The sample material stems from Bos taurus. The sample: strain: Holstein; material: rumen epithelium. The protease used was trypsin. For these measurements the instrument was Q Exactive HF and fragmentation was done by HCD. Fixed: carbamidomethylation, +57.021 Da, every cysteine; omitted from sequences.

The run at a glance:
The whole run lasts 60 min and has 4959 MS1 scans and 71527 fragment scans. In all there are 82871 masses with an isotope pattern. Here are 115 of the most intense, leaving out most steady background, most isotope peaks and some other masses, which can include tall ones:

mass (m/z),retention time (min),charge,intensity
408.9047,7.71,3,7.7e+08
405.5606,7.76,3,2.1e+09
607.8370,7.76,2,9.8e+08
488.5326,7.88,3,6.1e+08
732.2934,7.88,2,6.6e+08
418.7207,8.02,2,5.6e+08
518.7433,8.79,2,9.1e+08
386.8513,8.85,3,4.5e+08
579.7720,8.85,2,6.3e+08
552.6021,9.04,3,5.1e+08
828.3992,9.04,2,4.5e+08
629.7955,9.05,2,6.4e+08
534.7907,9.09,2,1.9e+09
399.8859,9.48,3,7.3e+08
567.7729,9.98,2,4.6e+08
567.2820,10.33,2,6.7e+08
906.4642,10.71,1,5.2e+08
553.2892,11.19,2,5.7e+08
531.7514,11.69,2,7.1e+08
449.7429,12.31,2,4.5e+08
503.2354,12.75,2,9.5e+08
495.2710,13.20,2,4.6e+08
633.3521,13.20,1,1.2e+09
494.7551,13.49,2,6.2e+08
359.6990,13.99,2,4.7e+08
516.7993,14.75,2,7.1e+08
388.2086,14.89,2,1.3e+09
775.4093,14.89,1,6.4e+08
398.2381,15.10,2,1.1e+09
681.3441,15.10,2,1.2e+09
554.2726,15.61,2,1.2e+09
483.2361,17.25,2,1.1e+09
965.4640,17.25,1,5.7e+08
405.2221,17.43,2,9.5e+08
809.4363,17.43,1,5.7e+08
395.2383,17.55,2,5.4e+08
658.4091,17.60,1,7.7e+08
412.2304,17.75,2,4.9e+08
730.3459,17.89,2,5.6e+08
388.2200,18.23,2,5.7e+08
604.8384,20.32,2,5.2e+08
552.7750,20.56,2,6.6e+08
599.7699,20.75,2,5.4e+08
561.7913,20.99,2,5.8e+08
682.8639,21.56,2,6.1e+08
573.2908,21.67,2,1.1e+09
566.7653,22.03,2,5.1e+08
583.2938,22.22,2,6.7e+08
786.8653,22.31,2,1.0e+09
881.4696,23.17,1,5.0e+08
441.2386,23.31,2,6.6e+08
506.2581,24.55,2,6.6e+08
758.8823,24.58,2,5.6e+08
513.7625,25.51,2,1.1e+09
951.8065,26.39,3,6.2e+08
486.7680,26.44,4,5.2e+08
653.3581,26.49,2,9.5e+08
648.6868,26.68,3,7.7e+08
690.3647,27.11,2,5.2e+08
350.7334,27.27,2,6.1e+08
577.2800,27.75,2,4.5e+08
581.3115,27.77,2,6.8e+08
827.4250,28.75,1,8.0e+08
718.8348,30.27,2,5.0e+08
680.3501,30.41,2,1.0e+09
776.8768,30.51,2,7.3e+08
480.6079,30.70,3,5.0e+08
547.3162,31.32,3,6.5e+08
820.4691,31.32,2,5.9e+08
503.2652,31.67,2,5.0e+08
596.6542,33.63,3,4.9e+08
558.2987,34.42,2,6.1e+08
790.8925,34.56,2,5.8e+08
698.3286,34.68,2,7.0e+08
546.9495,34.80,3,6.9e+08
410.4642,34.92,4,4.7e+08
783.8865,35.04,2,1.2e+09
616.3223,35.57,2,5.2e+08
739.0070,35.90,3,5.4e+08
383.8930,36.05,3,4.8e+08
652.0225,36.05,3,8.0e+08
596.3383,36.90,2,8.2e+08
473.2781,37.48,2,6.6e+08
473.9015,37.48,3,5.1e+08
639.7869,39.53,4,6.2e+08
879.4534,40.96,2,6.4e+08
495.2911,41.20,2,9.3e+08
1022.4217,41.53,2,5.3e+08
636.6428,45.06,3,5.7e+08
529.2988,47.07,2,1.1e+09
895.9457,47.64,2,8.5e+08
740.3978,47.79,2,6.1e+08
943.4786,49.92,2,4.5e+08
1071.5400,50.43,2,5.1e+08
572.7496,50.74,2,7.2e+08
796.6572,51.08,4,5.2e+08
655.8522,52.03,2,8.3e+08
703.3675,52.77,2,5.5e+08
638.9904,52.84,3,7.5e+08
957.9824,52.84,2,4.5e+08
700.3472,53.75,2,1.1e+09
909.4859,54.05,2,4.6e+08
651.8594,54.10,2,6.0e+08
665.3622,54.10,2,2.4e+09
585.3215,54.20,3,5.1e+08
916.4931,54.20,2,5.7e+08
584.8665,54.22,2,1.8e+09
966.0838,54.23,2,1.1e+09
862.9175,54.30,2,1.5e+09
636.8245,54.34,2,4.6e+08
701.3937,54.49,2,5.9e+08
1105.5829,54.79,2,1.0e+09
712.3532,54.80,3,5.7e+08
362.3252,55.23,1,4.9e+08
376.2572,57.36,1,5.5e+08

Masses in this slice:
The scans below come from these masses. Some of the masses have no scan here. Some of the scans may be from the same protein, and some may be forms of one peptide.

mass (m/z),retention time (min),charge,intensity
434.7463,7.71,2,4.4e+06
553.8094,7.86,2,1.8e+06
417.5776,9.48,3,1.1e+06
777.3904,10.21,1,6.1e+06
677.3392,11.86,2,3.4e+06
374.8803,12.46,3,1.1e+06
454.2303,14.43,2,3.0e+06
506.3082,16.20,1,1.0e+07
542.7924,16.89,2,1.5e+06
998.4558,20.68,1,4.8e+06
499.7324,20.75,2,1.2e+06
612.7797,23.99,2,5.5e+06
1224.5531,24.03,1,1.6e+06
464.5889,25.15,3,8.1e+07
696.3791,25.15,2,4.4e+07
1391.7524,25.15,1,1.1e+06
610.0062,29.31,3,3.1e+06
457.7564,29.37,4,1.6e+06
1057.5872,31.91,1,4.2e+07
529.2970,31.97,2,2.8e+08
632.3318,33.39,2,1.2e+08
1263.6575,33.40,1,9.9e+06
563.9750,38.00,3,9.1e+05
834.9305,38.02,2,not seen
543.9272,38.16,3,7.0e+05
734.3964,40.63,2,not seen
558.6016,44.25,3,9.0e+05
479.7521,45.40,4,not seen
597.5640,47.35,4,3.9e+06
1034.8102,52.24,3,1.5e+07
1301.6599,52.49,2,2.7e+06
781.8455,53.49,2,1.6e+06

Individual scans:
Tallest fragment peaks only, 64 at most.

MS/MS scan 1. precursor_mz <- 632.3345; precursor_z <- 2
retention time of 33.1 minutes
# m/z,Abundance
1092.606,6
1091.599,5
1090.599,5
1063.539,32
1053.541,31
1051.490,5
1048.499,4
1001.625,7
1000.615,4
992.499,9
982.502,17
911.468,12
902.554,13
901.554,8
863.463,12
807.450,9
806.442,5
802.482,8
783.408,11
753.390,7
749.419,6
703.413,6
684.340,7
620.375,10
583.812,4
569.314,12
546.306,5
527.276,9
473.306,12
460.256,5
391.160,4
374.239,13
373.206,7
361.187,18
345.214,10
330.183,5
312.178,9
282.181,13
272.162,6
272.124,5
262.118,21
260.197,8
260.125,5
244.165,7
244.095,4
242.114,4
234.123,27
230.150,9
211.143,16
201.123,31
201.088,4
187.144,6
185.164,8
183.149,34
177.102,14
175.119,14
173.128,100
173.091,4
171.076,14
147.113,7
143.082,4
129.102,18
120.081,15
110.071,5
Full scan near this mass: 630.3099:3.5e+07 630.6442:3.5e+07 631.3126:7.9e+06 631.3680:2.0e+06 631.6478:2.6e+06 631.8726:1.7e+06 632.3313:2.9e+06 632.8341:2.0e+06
ID: TVAENEFVNLK
Certainty: 0.99
Not ruled out: none close
Protein: KRT6A protein (KRT6A, A4FV94)
Assignments: 120.081 = imm(F) | 129.102 = y1-H2O | 147.113 = y1 | 173.128 = a2 | 201.123 = b2 | 244.165 = a3 | 260.197 = y2 | 272.162 = b3 | 374.239 = y3 | 391.160 = internal-NEF | 473.306 = y4 | 620.375 = y5 | 749.419 = y6 | 863.463 = y7 | 992.499 = y8 | 1063.539 = y9
Probable co-eluting peptide: NFVVVMVTKPK/2 at m/z 631.37, with 262.118 = b2 | 361.187 = b3 | 460.256 = b4 | 703.413 = y6 | 802.482 = y7 | 901.554 = y8 | 1000.615 = y9

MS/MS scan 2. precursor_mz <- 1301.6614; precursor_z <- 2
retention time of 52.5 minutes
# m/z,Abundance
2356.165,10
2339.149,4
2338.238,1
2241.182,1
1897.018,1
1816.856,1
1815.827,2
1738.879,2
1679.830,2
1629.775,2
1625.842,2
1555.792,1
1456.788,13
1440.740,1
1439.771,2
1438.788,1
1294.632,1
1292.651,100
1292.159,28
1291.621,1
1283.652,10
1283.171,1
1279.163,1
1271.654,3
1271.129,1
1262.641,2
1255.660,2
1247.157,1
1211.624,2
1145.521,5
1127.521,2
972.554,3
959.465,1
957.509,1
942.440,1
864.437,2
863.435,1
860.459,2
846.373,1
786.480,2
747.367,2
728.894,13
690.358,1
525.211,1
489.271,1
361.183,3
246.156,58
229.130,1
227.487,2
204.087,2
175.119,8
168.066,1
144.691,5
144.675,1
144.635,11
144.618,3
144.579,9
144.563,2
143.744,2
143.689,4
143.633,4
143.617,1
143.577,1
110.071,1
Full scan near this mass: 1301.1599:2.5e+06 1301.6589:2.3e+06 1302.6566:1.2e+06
ID: QCASLQSAIADAEQRGELALKDAR via the M+1 peak
Certainty: 0.90
Not ruled out: none close
Protein: KRT6A protein (KRT6A, A4FV94)
Assignments: 175.119 = y1 | 229.130 = y2-NH3 | 246.156 = y2 | 361.183 = y3 | 489.271 = y4 | 728.894 = y13++ | 786.480 = y7 | 846.373 = b8 | 942.440 = b9-NH3 | 957.509 = y18++ | 959.465 = b9 | 972.554 = y9 | 1127.521 = b11-H2O | 1145.521 = b11 | 1292.159 = prec-H2O++ | 1292.651 = prec-NH3++ | 1438.788 = y13-H2O | 1439.771 = y13-NH3 | 1456.788 = y13 | 1625.842 = y15-NH3 | 1629.775 = b15 | 1738.879 = y16-NH3 | 1815.827 = b17 | 2339.149 = b22-NH3 | 2356.165 = b22

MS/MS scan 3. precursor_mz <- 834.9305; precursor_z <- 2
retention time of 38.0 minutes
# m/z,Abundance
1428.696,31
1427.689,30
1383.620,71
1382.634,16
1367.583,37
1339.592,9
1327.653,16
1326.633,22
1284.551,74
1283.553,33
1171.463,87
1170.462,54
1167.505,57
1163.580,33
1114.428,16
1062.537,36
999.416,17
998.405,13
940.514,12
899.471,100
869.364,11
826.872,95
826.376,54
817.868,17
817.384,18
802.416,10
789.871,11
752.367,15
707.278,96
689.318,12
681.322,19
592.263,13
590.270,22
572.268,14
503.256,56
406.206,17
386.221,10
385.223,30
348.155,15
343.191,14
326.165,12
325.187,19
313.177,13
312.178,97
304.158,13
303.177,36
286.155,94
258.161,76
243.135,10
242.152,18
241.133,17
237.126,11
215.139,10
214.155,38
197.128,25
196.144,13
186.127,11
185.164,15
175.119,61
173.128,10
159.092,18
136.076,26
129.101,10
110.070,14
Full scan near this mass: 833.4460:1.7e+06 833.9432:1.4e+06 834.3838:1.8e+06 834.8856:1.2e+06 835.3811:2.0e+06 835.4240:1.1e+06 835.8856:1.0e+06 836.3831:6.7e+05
ID: QLTYTYPLVYDHR
Certainty: 0.90
Not ruled out: none close
Protein: Deoxyribonuclease-2-alpha (DNASE2, P56541)
Assignments: 110.070 = imm(H) | 136.076 = imm(Y) | 175.119 = y1 | 214.155 = a2 | 242.152 = b2 | 312.178 = y2 | 325.187 = b3-H2O | 326.165 = b3-NH3 | 343.191 = b3 | 572.268 = y4-H2O | 590.270 = y4 | 752.367 = b6-H2O | 802.416 = y6 | 899.471 = y7 | 1062.537 = y8 | 1163.580 = y9 | 1326.633 = y10 | 1427.689 = y11 | 1428.696 = y11 13C
Probable co-eluting peptide: WVVIGDENYGEGSSR/2 at m/z 834.39, with 286.155 = b2 | 385.223 = b3 | 406.206 = y4 | 592.263 = y6 | 1170.462 = y11 | 1283.553 = y12

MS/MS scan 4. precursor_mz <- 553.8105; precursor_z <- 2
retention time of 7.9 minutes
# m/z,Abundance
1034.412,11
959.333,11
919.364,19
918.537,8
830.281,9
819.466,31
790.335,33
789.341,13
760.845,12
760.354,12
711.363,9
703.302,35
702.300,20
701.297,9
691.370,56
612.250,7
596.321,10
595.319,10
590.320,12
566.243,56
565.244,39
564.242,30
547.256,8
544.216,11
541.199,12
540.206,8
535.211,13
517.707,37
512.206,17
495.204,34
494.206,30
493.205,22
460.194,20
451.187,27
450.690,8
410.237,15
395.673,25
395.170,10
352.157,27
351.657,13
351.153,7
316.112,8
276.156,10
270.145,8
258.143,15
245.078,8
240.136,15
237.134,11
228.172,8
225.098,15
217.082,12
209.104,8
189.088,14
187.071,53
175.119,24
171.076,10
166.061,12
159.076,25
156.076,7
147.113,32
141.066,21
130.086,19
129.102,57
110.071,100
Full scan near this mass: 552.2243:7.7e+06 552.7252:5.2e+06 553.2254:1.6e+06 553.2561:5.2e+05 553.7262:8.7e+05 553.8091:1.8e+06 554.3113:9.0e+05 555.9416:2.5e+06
ID: STVKTQSISR
Certainty: 0.90
Not ruled out: none close
Protein: KRT6A protein (KRT6A, A4FV94)
Assignments: 171.076 = b2-H2O | 175.119 = y1 | 189.088 = b2 | 270.145 = b3-H2O | 410.237 = y7++ | 590.320 = y5 | 691.370 = y6 | 819.466 = y7 | 918.537 = y8

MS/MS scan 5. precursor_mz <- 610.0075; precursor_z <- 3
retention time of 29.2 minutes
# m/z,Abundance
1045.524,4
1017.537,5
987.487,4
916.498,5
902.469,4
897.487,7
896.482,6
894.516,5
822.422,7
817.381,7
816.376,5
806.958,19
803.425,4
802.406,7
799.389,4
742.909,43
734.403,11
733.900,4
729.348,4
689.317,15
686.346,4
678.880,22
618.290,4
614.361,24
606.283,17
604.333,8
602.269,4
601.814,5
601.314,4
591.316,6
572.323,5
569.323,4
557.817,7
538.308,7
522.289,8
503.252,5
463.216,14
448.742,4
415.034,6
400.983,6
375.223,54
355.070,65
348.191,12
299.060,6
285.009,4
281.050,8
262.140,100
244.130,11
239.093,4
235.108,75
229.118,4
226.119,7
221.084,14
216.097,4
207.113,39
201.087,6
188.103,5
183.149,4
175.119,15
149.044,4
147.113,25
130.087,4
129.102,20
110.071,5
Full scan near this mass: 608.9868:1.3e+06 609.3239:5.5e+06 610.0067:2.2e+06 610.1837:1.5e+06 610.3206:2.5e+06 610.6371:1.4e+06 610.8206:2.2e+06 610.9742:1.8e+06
ID: NTKQEISEINRVIQR
Certainty: 0.90
Not ruled out: none close
Protein: KRT6A protein (KRT6A, A4FV94)
Assignments: 175.119 = y1 | 188.103 = a2 | 216.097 = b2 | 538.308 = y13+++ | 557.817 = y9++ | 604.333 = prec-NH3+++ | 614.361 = y10++ | 678.880 = y11++ | 733.900 = y12-H2O++ | 734.403 = y12-NH3++ | 742.909 = y12++ | 806.958 = y13++
Probable co-eluting peptide: KQCANLQNAIADAEQR/3 at m/z 610.63, with 602.269 = b5 | 689.317 = y6 | 802.406 = y7 | 987.487 = y9

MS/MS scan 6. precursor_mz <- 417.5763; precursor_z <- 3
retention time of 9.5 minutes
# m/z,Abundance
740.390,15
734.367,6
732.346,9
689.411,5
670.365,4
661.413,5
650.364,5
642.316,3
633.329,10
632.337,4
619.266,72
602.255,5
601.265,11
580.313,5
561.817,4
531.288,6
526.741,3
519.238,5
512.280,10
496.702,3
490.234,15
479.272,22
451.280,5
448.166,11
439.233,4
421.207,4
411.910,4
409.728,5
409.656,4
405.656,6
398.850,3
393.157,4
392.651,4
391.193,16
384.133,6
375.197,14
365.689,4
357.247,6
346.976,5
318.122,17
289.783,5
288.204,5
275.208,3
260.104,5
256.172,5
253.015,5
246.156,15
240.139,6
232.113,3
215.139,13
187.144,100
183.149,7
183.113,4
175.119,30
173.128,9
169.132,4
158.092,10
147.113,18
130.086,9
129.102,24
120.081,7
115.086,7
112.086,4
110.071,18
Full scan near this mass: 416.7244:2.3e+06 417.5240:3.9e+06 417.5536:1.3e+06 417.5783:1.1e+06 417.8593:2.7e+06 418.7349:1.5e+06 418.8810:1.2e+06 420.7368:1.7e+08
ID: [Delta:H(2)C(2)]-LRSEIDHVKK
Certainty: 0.25
Not ruled out: [Delta:H(2)C(2)]-LRSELDHVKK (0.05)
Mass alone cannot separate the I and L versions.
Protein: KRT6A protein (KRT6A, A4FV94), if the peptide is right
Assignments (best match): 110.071 = imm(H) | 112.086 = imm(R-NH3) | 129.102 = y1-H2O | 130.086 = y1-NH3 | 147.113 = y1 | 256.172 = y4++ | 275.208 = y2 | 357.247 = y3-NH3 | 411.910 = prec-NH3+++ | 439.233 = b7++ | 512.280 = b4 | 740.390 = b6

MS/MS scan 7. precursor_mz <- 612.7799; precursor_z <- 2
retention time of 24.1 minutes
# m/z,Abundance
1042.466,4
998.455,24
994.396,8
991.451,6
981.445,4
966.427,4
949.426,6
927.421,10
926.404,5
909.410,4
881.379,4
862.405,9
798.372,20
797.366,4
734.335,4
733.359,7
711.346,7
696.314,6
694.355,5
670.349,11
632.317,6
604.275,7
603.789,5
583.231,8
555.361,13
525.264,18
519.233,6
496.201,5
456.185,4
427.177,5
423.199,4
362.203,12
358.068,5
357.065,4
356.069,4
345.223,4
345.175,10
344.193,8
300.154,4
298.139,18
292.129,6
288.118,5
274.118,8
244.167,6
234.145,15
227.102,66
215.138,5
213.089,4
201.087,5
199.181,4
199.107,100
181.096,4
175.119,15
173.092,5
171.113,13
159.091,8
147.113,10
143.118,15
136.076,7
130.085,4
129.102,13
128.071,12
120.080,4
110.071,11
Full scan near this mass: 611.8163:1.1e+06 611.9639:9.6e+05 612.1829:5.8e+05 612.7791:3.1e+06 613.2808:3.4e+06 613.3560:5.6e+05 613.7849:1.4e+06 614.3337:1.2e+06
ID: [Delta:H(2)C(2)]-AEAESWYQSK
Certainty: 0.85
Not ruled out: none close
Protein: KRT6A protein (KRT6A, A4FV94)
Assignments: 129.102 = y1-H2O | 130.085 = y1-NH3 | 136.076 = imm(Y) | 147.113 = y1 | 159.091 = imm(W) | 173.092 = internal-EA-CO | 199.107 = a2 | 201.087 = internal-EA | 227.102 = b2 | 234.145 = y2 | 274.118 = internal-SW | 288.118 = internal-AES | 292.129 = internal-YQ | 298.139 = b3 | 344.193 = y3-H2O | 345.175 = y3-NH3 | 362.203 = y3 | 427.177 = b4 | 496.201 = b5-H2O | 525.264 = y4 | 711.346 = y5 | 798.372 = y6 | 909.410 = y7-H2O | 927.421 = y7 | 998.455 = y8

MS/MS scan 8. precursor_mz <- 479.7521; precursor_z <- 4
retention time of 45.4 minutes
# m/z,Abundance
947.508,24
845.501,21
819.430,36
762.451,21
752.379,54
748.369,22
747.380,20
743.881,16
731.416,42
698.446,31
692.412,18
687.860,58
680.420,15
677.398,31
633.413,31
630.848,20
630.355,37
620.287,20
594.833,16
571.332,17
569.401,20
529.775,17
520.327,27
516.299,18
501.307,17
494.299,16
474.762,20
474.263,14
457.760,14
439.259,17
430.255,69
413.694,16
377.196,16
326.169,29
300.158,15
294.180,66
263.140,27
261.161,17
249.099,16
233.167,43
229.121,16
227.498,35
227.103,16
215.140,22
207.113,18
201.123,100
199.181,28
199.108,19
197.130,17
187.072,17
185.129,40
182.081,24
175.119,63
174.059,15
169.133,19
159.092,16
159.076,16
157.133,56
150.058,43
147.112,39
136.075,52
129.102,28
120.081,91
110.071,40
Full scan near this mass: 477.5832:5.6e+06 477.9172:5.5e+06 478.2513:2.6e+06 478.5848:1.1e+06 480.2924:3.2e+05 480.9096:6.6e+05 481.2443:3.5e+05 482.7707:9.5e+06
ID: LADLEDALQKAKQDMAR
Certainty: 0.99
Not ruled out: none close
Protein: KRT6A protein (KRT6A, A4FV94)
Assignments: 157.133 = a2 | 175.119 = y1 | 185.129 = b2 | 300.158 = b3 | 377.196 = y3 | 474.263 = y8++ | 529.775 = y9-NH3++ | 594.833 = y10++ | 620.287 = y5 | 630.355 = y11++ | 687.860 = y12++ | 743.881 = y13-NH3++ | 748.369 = y6 | 752.379 = y13++ | 819.430 = y7 | 947.508 = y8

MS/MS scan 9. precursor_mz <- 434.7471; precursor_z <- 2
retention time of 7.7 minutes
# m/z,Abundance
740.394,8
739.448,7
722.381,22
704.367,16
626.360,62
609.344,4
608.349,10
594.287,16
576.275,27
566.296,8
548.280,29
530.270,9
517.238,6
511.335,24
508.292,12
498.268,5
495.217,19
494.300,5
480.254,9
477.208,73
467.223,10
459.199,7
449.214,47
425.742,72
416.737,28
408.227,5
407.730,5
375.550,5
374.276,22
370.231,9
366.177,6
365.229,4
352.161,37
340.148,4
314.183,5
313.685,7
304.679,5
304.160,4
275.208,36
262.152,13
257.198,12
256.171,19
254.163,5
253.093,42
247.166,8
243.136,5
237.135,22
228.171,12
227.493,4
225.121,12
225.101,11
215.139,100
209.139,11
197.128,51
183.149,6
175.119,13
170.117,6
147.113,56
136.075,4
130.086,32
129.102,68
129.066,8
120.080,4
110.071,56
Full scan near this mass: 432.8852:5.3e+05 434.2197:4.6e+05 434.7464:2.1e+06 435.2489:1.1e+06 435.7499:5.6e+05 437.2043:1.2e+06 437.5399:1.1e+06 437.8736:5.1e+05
ID: EIDHVKK
Certainty: 0.75
Not ruled out: ELDHVKK (0.20)
Mass alone cannot separate the I and L versions.
Protein: KRT6A protein (KRT6A, A4FV94)
Assignments (best match): 110.071 = imm(H) | 129.102 = y1-H2O | 130.086 = y1-NH3 | 147.113 = y1 | 209.139 = internal-HV-CO | 215.139 = a2 | 225.121 = b2-H2O | 228.171 = internal-VK | 237.135 = internal-HV | 243.136 = b2 | 253.093 = internal-DH | 256.171 = y4++ | 257.198 = y2-H2O | 275.208 = y2 | 304.679 = y5-H2O++ | 313.685 = y5++ | 340.148 = b3-H2O | 352.161 = internal-DHV | 365.229 = internal-HVK | 366.177 = internal-IDH | 370.231 = y6++ | 374.276 = y3 | 425.742 = prec-H2O++ | 467.223 = a4 | 477.208 = b4-H2O | 480.254 = internal-DHVK | 495.217 = b4 | 511.335 = y4 | 566.296 = a5 | 576.275 = b5-H2O | 594.287 = b5 | 608.349 = y5-H2O | 609.344 = y5-NH3 | 626.360 = y5 | 704.367 = b6-H2O | 722.381 = b6 | 739.448 = y6

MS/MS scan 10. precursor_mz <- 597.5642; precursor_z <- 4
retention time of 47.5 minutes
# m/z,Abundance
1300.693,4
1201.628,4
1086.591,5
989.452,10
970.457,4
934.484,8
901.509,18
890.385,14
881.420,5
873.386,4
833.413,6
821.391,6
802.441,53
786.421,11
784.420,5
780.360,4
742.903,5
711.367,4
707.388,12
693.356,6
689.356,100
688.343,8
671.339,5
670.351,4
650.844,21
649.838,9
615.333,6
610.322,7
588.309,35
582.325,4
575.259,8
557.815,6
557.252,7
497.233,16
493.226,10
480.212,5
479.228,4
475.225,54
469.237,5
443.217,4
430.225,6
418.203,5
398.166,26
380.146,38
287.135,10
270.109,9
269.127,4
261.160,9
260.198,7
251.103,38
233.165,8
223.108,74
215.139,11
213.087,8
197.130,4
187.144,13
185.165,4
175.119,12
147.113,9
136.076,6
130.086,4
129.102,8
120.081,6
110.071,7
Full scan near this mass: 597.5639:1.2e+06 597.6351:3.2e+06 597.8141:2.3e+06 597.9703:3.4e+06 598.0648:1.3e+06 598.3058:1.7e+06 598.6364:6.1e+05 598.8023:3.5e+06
ID: KQCASLQSAIADAEQRGELALK
Certainty: 0.90
Not ruled out: none close
Protein: KRT6A protein (KRT6A, A4FV94)
Assignments: 129.102 = y1-H2O | 130.086 = y1-NH3 | 147.113 = y1 | 260.198 = y2 | 443.217 = b8-H2O++ | 479.228 = b9-NH3++ | 557.252 = b5-H2O | 557.815 = y10++ | 575.259 = b5 | 615.333 = y11++ | 650.844 = y12++ | 688.343 = b6 | 707.388 = y13++ | 742.903 = y14++ | 786.421 = y15++ | 1300.693 = y12

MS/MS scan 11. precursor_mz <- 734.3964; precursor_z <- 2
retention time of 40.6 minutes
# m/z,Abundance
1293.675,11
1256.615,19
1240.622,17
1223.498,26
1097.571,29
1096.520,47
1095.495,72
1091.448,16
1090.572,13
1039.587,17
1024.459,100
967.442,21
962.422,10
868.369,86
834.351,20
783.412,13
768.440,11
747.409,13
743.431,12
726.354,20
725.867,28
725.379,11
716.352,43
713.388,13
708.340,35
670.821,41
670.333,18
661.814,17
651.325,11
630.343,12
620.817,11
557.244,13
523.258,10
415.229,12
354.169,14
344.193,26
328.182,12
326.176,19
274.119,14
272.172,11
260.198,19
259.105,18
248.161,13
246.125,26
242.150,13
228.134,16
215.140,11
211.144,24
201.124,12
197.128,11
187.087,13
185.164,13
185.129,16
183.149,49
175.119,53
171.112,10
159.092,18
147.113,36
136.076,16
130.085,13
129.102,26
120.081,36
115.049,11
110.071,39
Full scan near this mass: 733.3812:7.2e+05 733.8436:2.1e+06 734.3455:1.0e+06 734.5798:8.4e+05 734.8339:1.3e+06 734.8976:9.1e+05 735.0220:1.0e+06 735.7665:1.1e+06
ID: [Gln->pyro-Glu]-QEISEINRVIQR
Certainty: 0.60
Not ruled out: none close
Protein: KRT6A protein (KRT6A, A4FV94), if the peptide is right
Assignments: 175.119 = y1 | 326.176 = a3 | 354.169 = b3 | 768.440 = y6-NH3 | 1293.675 = b11

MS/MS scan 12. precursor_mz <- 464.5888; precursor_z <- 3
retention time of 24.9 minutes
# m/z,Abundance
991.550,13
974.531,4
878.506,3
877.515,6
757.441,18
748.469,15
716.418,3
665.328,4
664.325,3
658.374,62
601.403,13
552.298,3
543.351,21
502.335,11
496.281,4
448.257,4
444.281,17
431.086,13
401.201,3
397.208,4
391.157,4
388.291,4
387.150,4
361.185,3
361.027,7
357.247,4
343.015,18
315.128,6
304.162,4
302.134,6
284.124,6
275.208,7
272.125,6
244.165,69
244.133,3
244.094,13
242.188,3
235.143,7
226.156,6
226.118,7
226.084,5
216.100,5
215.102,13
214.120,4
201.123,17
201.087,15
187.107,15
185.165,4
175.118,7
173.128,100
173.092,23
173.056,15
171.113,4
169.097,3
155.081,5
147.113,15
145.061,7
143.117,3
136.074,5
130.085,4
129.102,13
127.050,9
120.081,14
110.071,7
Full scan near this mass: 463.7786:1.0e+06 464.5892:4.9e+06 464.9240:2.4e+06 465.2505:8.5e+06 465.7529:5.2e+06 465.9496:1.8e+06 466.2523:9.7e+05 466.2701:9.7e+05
Compared with scan 1, the neutral mass is about 128.09 Da heavier. The peaks in common include that scan's b2 and y1. Moved by the same mass: scan 1's y2 to 388.291 (y3 here), y3 to 502.335 (y4 here), y4 to 601.403 (y5 here), y5 to 748.469 (y6 here), y6 to 877.515 (y7 here).
ID: TVAENEFVNLKK
Certainty: 0.99
Not ruled out: none close
Protein: KRT6A protein (KRT6A, A4FV94)
Assignments: 120.081 = imm(F) | 129.102 = y1-H2O | 130.085 = y1-NH3 | 143.117 = internal-VA-CO | 147.113 = y1 | 171.113 = internal-VA | 173.092 = internal-AE-CO | 173.128 = a2 | 201.087 = internal-AE | 201.123 = b2 | 214.120 = internal-VN | 242.188 = internal-LK | 244.094 = internal-EN | 244.165 = a3 | 275.208 = y2 | 315.128 = internal-AEN | 361.185 = internal-FVN | 388.291 = y3 | 391.157 = internal-NEF | 401.201 = b4 | 496.281 = y8++ | 502.335 = y4 | 552.298 = y9-NH3++ | 601.403 = y5 | 748.469 = y6 | 877.515 = y7 | 974.531 = y8-NH3 | 991.550 = y8

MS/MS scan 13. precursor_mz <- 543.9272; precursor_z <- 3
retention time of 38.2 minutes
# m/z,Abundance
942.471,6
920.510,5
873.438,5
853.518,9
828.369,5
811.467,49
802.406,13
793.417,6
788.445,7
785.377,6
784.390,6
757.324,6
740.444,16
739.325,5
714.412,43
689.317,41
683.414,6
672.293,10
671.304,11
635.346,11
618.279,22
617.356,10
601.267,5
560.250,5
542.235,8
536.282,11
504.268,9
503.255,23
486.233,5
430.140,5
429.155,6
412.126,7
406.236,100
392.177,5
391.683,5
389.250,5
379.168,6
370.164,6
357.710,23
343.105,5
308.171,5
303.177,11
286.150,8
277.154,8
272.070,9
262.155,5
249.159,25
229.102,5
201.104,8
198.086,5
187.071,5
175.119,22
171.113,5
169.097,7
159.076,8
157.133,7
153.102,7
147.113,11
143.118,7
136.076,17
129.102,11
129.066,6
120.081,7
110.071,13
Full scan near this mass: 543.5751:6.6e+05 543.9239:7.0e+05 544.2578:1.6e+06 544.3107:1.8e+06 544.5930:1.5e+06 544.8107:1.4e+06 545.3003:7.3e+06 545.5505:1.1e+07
ID: QCASLQS[Dehydrated]AIADAEQR
Certainty: 0.80
Not ruled out: QCAS[Dehydrated]LQSAIADAEQR (0.05)
The peaks do not settle the modification site.
Protein: KRT6A protein (KRT6A, A4FV94)
Assignments (best match): 175.119 = y1 | 272.070 = b2-NH3 | 286.150 = y2-NH3 | 303.177 = y2 | 343.105 = b3-NH3 | 429.155 = b4-H2O | 430.140 = b4-NH3 | 486.233 = y4-NH3 | 503.255 = y4 | 542.235 = b5-H2O | 560.250 = b5 | 601.267 = y5-NH3 | 618.279 = y5 | 671.304 = y6-H2O | 672.293 = y6-NH3 | 689.317 = y6 | 739.325 = b7-H2O | 757.324 = b7 | 784.390 = y7-H2O | 785.377 = y7-NH3 | 802.406 = y7 | 828.369 = b8 | 873.438 = y8 | 942.471 = y9

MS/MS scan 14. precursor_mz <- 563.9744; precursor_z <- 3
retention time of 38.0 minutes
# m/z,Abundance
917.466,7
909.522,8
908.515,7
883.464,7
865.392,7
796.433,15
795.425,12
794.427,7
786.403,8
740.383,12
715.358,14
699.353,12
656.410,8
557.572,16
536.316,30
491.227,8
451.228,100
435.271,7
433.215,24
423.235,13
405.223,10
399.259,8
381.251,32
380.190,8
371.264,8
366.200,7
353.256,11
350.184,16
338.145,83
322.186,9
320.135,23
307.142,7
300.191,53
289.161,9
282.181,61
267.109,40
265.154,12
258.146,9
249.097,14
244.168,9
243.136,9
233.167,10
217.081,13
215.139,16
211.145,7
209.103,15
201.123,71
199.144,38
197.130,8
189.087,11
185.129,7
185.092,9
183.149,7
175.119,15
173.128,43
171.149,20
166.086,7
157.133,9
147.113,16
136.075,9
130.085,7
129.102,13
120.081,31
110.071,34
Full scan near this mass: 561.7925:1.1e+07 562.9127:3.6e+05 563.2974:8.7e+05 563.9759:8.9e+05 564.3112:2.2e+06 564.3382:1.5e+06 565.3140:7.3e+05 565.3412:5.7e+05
ID: LPSLGLHSVAPNIDEK
Certainty: 0.90
Not ruled out: none close
Protein: Ubiquitin carboxyl-terminal hydrolase (UCHL3, A0A3Q1N522)
Assignments: 110.071 = imm(H) | 129.102 = y1-H2O | 130.085 = y1-NH3 | 147.113 = y1 | 183.149 = a2 | 211.145 = b2 | 258.146 = y2-H2O | 715.358 = y6 | 740.383 = y14++ | 786.403 = y7

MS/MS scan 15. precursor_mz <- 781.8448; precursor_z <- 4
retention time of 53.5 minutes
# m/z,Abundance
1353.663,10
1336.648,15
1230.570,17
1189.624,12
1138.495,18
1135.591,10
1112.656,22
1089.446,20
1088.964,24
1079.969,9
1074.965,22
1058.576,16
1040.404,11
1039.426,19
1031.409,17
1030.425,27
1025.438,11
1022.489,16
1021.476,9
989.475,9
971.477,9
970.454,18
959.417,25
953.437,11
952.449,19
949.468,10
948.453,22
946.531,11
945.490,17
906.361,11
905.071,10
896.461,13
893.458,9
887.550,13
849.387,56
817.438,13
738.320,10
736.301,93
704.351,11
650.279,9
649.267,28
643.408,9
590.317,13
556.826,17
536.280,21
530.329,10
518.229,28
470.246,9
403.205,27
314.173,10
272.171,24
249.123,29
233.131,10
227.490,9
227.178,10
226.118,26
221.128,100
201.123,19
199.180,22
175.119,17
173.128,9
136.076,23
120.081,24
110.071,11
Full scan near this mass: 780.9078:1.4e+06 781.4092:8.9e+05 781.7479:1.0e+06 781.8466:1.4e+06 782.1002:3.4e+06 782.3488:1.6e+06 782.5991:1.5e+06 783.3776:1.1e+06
ID: TFYDAELAQMQTHISDTSVVLSMDNNR and a calcium ion in place of two protons (+37.947 Da), position not fixed by the fragments
Certainty: 0.40
Not ruled out: none close
Protein: KRT6A protein (KRT6A, A4FV94), if the peptide is right
Assignments: 110.071 = imm(H) | 120.081 = imm(F) | 136.076 = imm(Y) | 173.128 = internal-IS-CO | 175.119 = y1 | 201.123 = internal-IS | 221.128 = a2 | 249.123 = b2 | 314.173 = internal-AEL | 403.205 = y3 | 518.229 = y4 | 649.267 = y5 | 736.301 = y6 | 738.320 = y13++ | 849.387 = y7 | 905.071 = y24+++ | 948.453 = y8 | 959.417 = y25+++ | 1021.476 = b9-H2O | 1030.425 = b18-H2O++ | 1039.426 = b18++ | 1079.969 = b19-H2O++ | 1088.964 = b19++ | 1138.495 = b20++

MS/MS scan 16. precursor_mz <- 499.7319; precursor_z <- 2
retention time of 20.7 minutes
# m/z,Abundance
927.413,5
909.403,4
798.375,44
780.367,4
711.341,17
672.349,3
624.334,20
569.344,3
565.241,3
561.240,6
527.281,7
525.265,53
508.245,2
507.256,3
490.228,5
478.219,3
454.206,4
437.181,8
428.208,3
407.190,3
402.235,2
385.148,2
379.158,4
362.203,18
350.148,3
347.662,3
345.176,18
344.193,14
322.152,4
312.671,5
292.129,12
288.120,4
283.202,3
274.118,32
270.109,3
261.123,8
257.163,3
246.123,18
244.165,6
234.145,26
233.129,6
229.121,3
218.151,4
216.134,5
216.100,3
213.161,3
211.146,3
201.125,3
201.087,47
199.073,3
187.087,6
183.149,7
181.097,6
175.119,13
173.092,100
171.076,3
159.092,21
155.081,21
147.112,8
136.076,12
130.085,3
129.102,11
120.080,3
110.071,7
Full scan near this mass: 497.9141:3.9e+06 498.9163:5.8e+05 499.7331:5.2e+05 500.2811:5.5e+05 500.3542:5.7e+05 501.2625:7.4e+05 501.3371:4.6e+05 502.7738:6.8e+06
Relative to scan 7, the neutral mass is about 226.10 Da lighter. Shared peaks include scan 7's y1, y2, y3, y4, y5, y6 and y7. Moved by the same mass: that scan's b4 to 201.087 (b2 here).
ID: AESWYQSK
Certainty: 0.99
Not ruled out: none close
Protein: KRT6A protein (KRT6A, A4FV94)
Assignments: 129.102 = y1-H2O | 130.085 = y1-NH3 | 136.076 = imm(Y) | 147.112 = y1 | 159.092 = imm(W) | 173.092 = a2 | 201.087 = b2 | 216.134 = y2-H2O | 234.145 = y2 | 246.123 = internal-SW-CO | 270.109 = b3-H2O | 274.118 = internal-SW | 288.120 = b3 | 292.129 = internal-YQ | 322.152 = internal-WY-CO | 344.193 = y3-H2O | 345.176 = y3-NH3 | 347.662 = y5-NH3++ | 350.148 = internal-WY | 362.203 = y3 | 379.158 = internal-YQS | 437.181 = internal-SWY | 507.256 = y4-H2O | 508.245 = y4-NH3 | 525.265 = y4 | 565.241 = internal-SWYQ | 711.341 = y5 | 780.367 = y6-H2O | 798.375 = y6 | 909.403 = y7-H2O | 927.413 = y7

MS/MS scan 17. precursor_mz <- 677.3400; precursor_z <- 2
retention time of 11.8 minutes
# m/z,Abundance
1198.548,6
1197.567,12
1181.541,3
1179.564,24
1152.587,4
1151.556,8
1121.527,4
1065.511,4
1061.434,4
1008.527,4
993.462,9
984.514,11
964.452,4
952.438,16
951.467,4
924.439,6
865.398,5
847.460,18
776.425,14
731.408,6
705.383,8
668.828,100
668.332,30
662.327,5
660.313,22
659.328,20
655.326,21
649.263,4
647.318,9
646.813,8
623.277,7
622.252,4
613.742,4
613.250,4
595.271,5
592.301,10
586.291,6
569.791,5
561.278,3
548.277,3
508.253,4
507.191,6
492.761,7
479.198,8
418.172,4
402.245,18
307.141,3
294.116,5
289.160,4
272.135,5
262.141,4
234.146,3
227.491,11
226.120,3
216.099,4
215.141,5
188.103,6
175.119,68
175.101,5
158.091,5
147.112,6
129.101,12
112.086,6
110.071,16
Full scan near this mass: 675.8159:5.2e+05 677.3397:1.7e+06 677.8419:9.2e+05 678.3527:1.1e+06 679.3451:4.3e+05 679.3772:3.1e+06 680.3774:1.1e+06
Against scan 5, this peptide measures about 474.34 Da lighter. Recurring here: that scan's b2 and y1. Shifted by that mass, divided by the ion's charge: scan 5's y13++ to 569.791 (y9++ here).
ID: NTKQEISEINR plus a sodium ion in place of a proton (+21.982 Da), site not determined
Certainty: 0.90
Not ruled out: none close
Protein: KRT6A protein (KRT6A, A4FV94)
Assignments: 112.086 = imm(R-NH3) | 158.091 = y1-NH3 | 175.119 = y1 | 188.103 = a2 | 216.099 = b2 | 272.135 = y2-NH3 | 289.160 = y2 | 402.245 = y3 | 561.278 = y9-NH3++ | 569.791 = y9++ | 623.277 = b5 | 668.332 = prec-H2O++ | 668.828 = prec-NH3++ | 731.408 = y6 | 865.398 = y7-NH3 | 924.439 = a8 | 952.438 = b8 | 993.462 = y8-NH3 | 1065.511 = b9 | 1179.564 = b10

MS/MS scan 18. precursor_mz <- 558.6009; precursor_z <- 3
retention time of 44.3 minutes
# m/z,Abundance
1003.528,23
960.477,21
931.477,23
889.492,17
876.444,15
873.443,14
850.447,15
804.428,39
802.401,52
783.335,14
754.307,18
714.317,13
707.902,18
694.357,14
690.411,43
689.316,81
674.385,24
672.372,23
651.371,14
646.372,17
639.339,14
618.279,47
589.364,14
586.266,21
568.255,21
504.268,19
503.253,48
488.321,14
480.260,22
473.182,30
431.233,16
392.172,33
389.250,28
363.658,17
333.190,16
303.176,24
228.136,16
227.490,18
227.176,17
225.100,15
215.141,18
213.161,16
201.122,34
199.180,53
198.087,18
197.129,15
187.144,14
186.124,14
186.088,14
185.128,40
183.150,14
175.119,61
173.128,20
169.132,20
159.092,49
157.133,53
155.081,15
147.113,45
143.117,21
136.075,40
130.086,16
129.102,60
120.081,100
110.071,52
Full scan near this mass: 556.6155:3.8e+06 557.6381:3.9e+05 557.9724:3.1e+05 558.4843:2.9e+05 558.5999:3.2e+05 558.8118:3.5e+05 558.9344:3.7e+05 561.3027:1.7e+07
ID: [Delta:H(2)C(2)]-QCASLQSAIADAEQR
Certainty: 0.85
Not ruled out: none close
Protein: KRT6A protein (KRT6A, A4FV94)
Assignments: 155.081 = b1 | 175.119 = y1 | 303.176 = y2 | 473.182 = b4 | 503.253 = y4 | 568.255 = b5-H2O | 586.266 = b5 | 618.279 = y5 | 689.316 = y6 | 714.317 = b6 | 783.335 = b7-H2O | 802.401 = y7 | 873.443 = y8 | 960.477 = y9

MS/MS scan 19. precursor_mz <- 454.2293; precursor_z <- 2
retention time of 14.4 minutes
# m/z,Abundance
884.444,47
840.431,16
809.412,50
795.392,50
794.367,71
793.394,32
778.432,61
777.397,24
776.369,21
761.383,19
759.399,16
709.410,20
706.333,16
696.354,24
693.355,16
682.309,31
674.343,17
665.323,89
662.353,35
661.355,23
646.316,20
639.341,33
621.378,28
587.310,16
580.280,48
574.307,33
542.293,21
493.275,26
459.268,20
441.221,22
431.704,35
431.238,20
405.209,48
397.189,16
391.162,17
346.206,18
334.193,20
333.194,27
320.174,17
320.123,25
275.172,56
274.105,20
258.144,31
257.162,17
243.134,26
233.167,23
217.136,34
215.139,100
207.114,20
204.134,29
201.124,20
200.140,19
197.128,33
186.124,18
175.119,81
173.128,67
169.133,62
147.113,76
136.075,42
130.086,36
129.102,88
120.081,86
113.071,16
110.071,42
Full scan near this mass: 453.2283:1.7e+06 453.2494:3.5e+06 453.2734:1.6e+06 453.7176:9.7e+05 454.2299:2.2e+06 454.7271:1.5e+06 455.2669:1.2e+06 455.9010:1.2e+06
ID: LEGDFAQK
Certainty: 0.99
Not ruled out: none close
Protein: Deoxyribonuclease-2-alpha (DNASE2, P56541)
Assignments: 120.081 = imm(F) | 129.102 = y1-H2O | 130.086 = y1-NH3 | 147.113 = y1 | 215.139 = a2 | 243.134 = b2 | 257.162 = y2-H2O | 258.144 = y2-NH3 | 275.172 = y2 | 320.123 = internal-GDF | 346.206 = y3 | 391.162 = internal-GDFA | 493.275 = y4 | 665.323 = y6 | 794.367 = y7

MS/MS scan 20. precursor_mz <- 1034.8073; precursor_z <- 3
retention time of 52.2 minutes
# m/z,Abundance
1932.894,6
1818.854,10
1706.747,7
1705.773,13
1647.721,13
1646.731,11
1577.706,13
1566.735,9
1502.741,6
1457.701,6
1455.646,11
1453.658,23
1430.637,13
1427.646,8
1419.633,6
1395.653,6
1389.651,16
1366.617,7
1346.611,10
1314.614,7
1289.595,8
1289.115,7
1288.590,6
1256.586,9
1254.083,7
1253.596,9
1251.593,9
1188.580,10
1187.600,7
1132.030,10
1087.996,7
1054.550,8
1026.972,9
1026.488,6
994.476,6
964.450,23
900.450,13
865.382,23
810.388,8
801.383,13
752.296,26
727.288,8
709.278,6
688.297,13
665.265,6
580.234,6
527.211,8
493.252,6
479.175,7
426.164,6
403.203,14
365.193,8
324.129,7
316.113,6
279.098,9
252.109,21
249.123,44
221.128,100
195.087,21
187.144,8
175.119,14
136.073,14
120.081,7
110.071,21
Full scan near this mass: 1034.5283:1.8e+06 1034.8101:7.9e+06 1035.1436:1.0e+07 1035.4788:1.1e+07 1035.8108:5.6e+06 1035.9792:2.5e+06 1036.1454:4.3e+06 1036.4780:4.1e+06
ID: TFYDAELAQMQTHISDTSVVLSM[Oxidation]DNNR
Certainty: 0.99
Not ruled out: none close
Protein: KRT6A protein (KRT6A, A4FV94)
Assignments: 110.071 = imm(H) | 120.081 = imm(F) | 136.073 = imm(Y) | 175.119 = y1 | 221.128 = a2 | 249.123 = b2 | 279.098 = internal-YD | 316.113 = internal-DAE | 324.129 = y5-H2O++ | 403.203 = y3 | 426.164 = internal-FYD | 479.175 = internal-YDAE | 527.211 = b4 | 580.234 = b5-H2O | 665.265 = y5 | 688.297 = y6-CH4SO | 709.278 = b6-H2O | 727.288 = b6 | 752.296 = y6 | 801.383 = y7-CH4SO | 865.382 = y7 | 900.450 = y8-CH4SO | 964.450 = y8 | 1087.996 = y19-NH3++ | 1132.030 = y20++ | 1187.600 = y11-CH4SO | 1188.580 = y21++ | 1251.593 = y11 | 1288.590 = y23++ | 1366.617 = y12 | 1389.651 = y13-CH4SO | 1395.653 = y25-CH4SO++ | 1427.646 = y25++ | 1453.658 = y13 | 1455.646 = b26-H2O++ | 1502.741 = y14-CH4SO | 1566.735 = y14 | 1932.894 = y17

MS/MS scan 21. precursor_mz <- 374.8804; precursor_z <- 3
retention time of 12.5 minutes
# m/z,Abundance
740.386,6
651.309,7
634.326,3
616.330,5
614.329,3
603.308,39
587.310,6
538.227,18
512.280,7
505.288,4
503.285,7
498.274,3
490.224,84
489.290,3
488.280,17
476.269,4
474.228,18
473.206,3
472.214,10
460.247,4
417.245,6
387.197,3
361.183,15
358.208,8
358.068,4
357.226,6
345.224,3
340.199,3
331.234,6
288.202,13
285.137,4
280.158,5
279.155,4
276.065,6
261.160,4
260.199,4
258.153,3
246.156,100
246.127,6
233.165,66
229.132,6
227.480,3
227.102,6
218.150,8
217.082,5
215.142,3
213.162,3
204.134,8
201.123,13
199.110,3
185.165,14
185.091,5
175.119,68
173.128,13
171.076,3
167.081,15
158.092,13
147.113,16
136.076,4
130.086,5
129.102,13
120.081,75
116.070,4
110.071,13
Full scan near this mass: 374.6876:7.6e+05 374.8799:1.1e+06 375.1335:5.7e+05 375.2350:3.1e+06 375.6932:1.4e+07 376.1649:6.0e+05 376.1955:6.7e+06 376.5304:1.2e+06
ID: not identified

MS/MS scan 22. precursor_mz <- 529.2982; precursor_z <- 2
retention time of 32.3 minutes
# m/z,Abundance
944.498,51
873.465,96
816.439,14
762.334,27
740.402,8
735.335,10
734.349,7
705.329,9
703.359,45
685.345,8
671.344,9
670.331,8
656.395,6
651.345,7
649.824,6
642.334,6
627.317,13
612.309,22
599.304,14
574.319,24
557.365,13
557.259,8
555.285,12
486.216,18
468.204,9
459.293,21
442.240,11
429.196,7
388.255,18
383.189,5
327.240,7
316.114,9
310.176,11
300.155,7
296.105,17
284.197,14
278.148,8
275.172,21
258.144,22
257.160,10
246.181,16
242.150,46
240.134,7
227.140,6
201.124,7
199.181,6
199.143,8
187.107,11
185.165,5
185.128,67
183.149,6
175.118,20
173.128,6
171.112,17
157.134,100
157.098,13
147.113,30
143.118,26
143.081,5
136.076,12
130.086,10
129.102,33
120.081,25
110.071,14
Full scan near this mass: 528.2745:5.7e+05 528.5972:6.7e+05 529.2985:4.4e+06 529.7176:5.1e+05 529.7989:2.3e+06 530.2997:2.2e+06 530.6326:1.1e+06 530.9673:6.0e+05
ID: LAGLEDALQK
Certainty: 0.99
Not ruled out: none close
Protein: a variant or close relative of KRT6A protein (KRT6A, A4FV94)
Assignments: 129.102 = y1-H2O | 130.086 = y1-NH3 | 143.118 = internal-GL-CO | 147.113 = y1 | 157.134 = a2 | 171.112 = internal-GL | 185.128 = b2 | 242.150 = b3 | 257.160 = y2-H2O | 258.144 = y2-NH3 | 275.172 = y2 | 300.155 = internal-GLE | 316.114 = internal-EDA | 388.255 = y3 | 429.196 = internal-LEDA | 459.293 = y4 | 574.319 = y5 | 599.304 = b6 | 670.331 = b7 | 685.345 = y6-H2O | 703.359 = y6 | 816.439 = y7 | 873.465 = y8 | 944.498 = y9

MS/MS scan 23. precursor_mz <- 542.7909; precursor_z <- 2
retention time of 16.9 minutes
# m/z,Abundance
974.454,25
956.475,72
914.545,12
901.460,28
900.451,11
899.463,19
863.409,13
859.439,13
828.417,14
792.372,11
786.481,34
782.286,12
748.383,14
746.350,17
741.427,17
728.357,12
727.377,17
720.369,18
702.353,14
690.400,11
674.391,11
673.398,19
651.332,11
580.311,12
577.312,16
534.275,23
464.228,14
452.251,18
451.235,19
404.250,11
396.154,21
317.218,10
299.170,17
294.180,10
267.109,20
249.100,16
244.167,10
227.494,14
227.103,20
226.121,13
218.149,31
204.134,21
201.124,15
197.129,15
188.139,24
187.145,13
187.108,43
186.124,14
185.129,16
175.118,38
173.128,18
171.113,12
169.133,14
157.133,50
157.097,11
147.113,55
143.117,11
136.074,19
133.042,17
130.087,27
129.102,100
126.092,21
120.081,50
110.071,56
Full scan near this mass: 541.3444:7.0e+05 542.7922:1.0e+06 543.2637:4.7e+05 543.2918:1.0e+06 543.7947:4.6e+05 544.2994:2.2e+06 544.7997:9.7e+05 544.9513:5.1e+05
ID: KGATFQSFAK
Certainty: 0.99
Not ruled out: none close
Protein: Deoxyribonuclease-2-alpha (DNASE2, P56541)
Assignments: 120.081 = imm(F) | 129.102 = y1-H2O | 130.087 = y1-NH3 | 147.113 = y1 | 186.124 = b2 | 201.124 = y2-NH3 | 218.149 = y2 | 452.251 = y4 | 534.275 = prec-NH3++ | 580.311 = y5 | 702.353 = b7-H2O | 720.369 = b7 | 727.377 = y6 | 828.417 = y7 | 899.463 = y8 | 956.475 = y9

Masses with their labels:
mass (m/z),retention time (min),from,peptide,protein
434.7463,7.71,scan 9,EIDHVKK (I or L uncertain),KRT6A
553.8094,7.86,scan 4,STVKTQSISR,KRT6A
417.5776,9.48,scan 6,[Delta:H(2)C(2)]-LRSEIDHVKK (only a guess),"KRT6A, if the peptide is right"
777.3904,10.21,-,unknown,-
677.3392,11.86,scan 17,NTKQEISEINR + a sodium ion in place of a proton (+21.982 Da) (site open),KRT6A
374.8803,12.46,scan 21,unknown,-
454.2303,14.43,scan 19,LEGDFAQK,DNASE2
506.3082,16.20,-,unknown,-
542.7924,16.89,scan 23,KGATFQSFAK,DNASE2
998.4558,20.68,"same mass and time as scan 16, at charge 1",AESWYQSK,KRT6A
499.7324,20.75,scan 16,AESWYQSK,KRT6A
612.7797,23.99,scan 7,[Delta:H(2)C(2)]-AEAESWYQSK,KRT6A
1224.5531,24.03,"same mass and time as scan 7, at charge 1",[Delta:H(2)C(2)]-AEAESWYQSK,KRT6A
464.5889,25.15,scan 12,TVAENEFVNLKK,KRT6A
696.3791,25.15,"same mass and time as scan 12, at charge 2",TVAENEFVNLKK,KRT6A
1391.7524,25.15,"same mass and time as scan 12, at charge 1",TVAENEFVNLKK,KRT6A
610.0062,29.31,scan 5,NTKQEISEINRVIQR,KRT6A
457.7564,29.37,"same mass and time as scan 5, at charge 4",NTKQEISEINRVIQR,KRT6A
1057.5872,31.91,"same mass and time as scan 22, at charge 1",LAGLEDALQK,a variant or close relative of KRT6A
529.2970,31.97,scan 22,LAGLEDALQK,a variant or close relative of KRT6A
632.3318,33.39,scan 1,TVAENEFVNLK,KRT6A
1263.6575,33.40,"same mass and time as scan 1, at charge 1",TVAENEFVNLK,KRT6A
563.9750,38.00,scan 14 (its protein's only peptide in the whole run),LPSLGLHSVAPNIDEK,UCHL3 (rests on one peptide)
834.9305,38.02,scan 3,QLTYTYPLVYDHR,DNASE2
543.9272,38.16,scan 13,QCASLQS[Dehydrated]AIADAEQR (site uncertain),KRT6A
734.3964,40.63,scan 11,[Gln->pyro-Glu]-QEISEINRVIQR (uncertain),"KRT6A, if the peptide is right"
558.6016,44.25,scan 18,[Delta:H(2)C(2)]-QCASLQSAIADAEQR,KRT6A
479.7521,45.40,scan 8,LADLEDALQKAKQDMAR,KRT6A
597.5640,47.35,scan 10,KQCASLQSAIADAEQRGELALK,KRT6A
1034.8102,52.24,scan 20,TFYDAELAQMQTHISDTSVVLSM[Oxidation]DNNR,KRT6A
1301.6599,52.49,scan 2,QCASLQSAIADAEQRGELALKDAR via the M+1 peak,KRT6A
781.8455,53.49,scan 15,TFYDAELAQMQTHISDTSVVLSMDNNR with a calcium ion in place of two protons (+37.947 Da) (unlocalised) (only a guess),"KRT6A, if the peptide is right"

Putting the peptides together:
- Scans 1, 2, 4, 5, 7, 8, 9, 10, 12, 13, 16, 17, 18, 20 and 22: 14 peptides of KRT6A protein (KRT6A, A4FV94) or of its close relatives. Scans 6, 11 and 15 may belong here too.
- Scans 3, 19 and 23: 3 peptides of Deoxyribonuclease-2-alpha (DNASE2, P56541). These scans cover residues 176-196 and 224-233 of its 365 residues.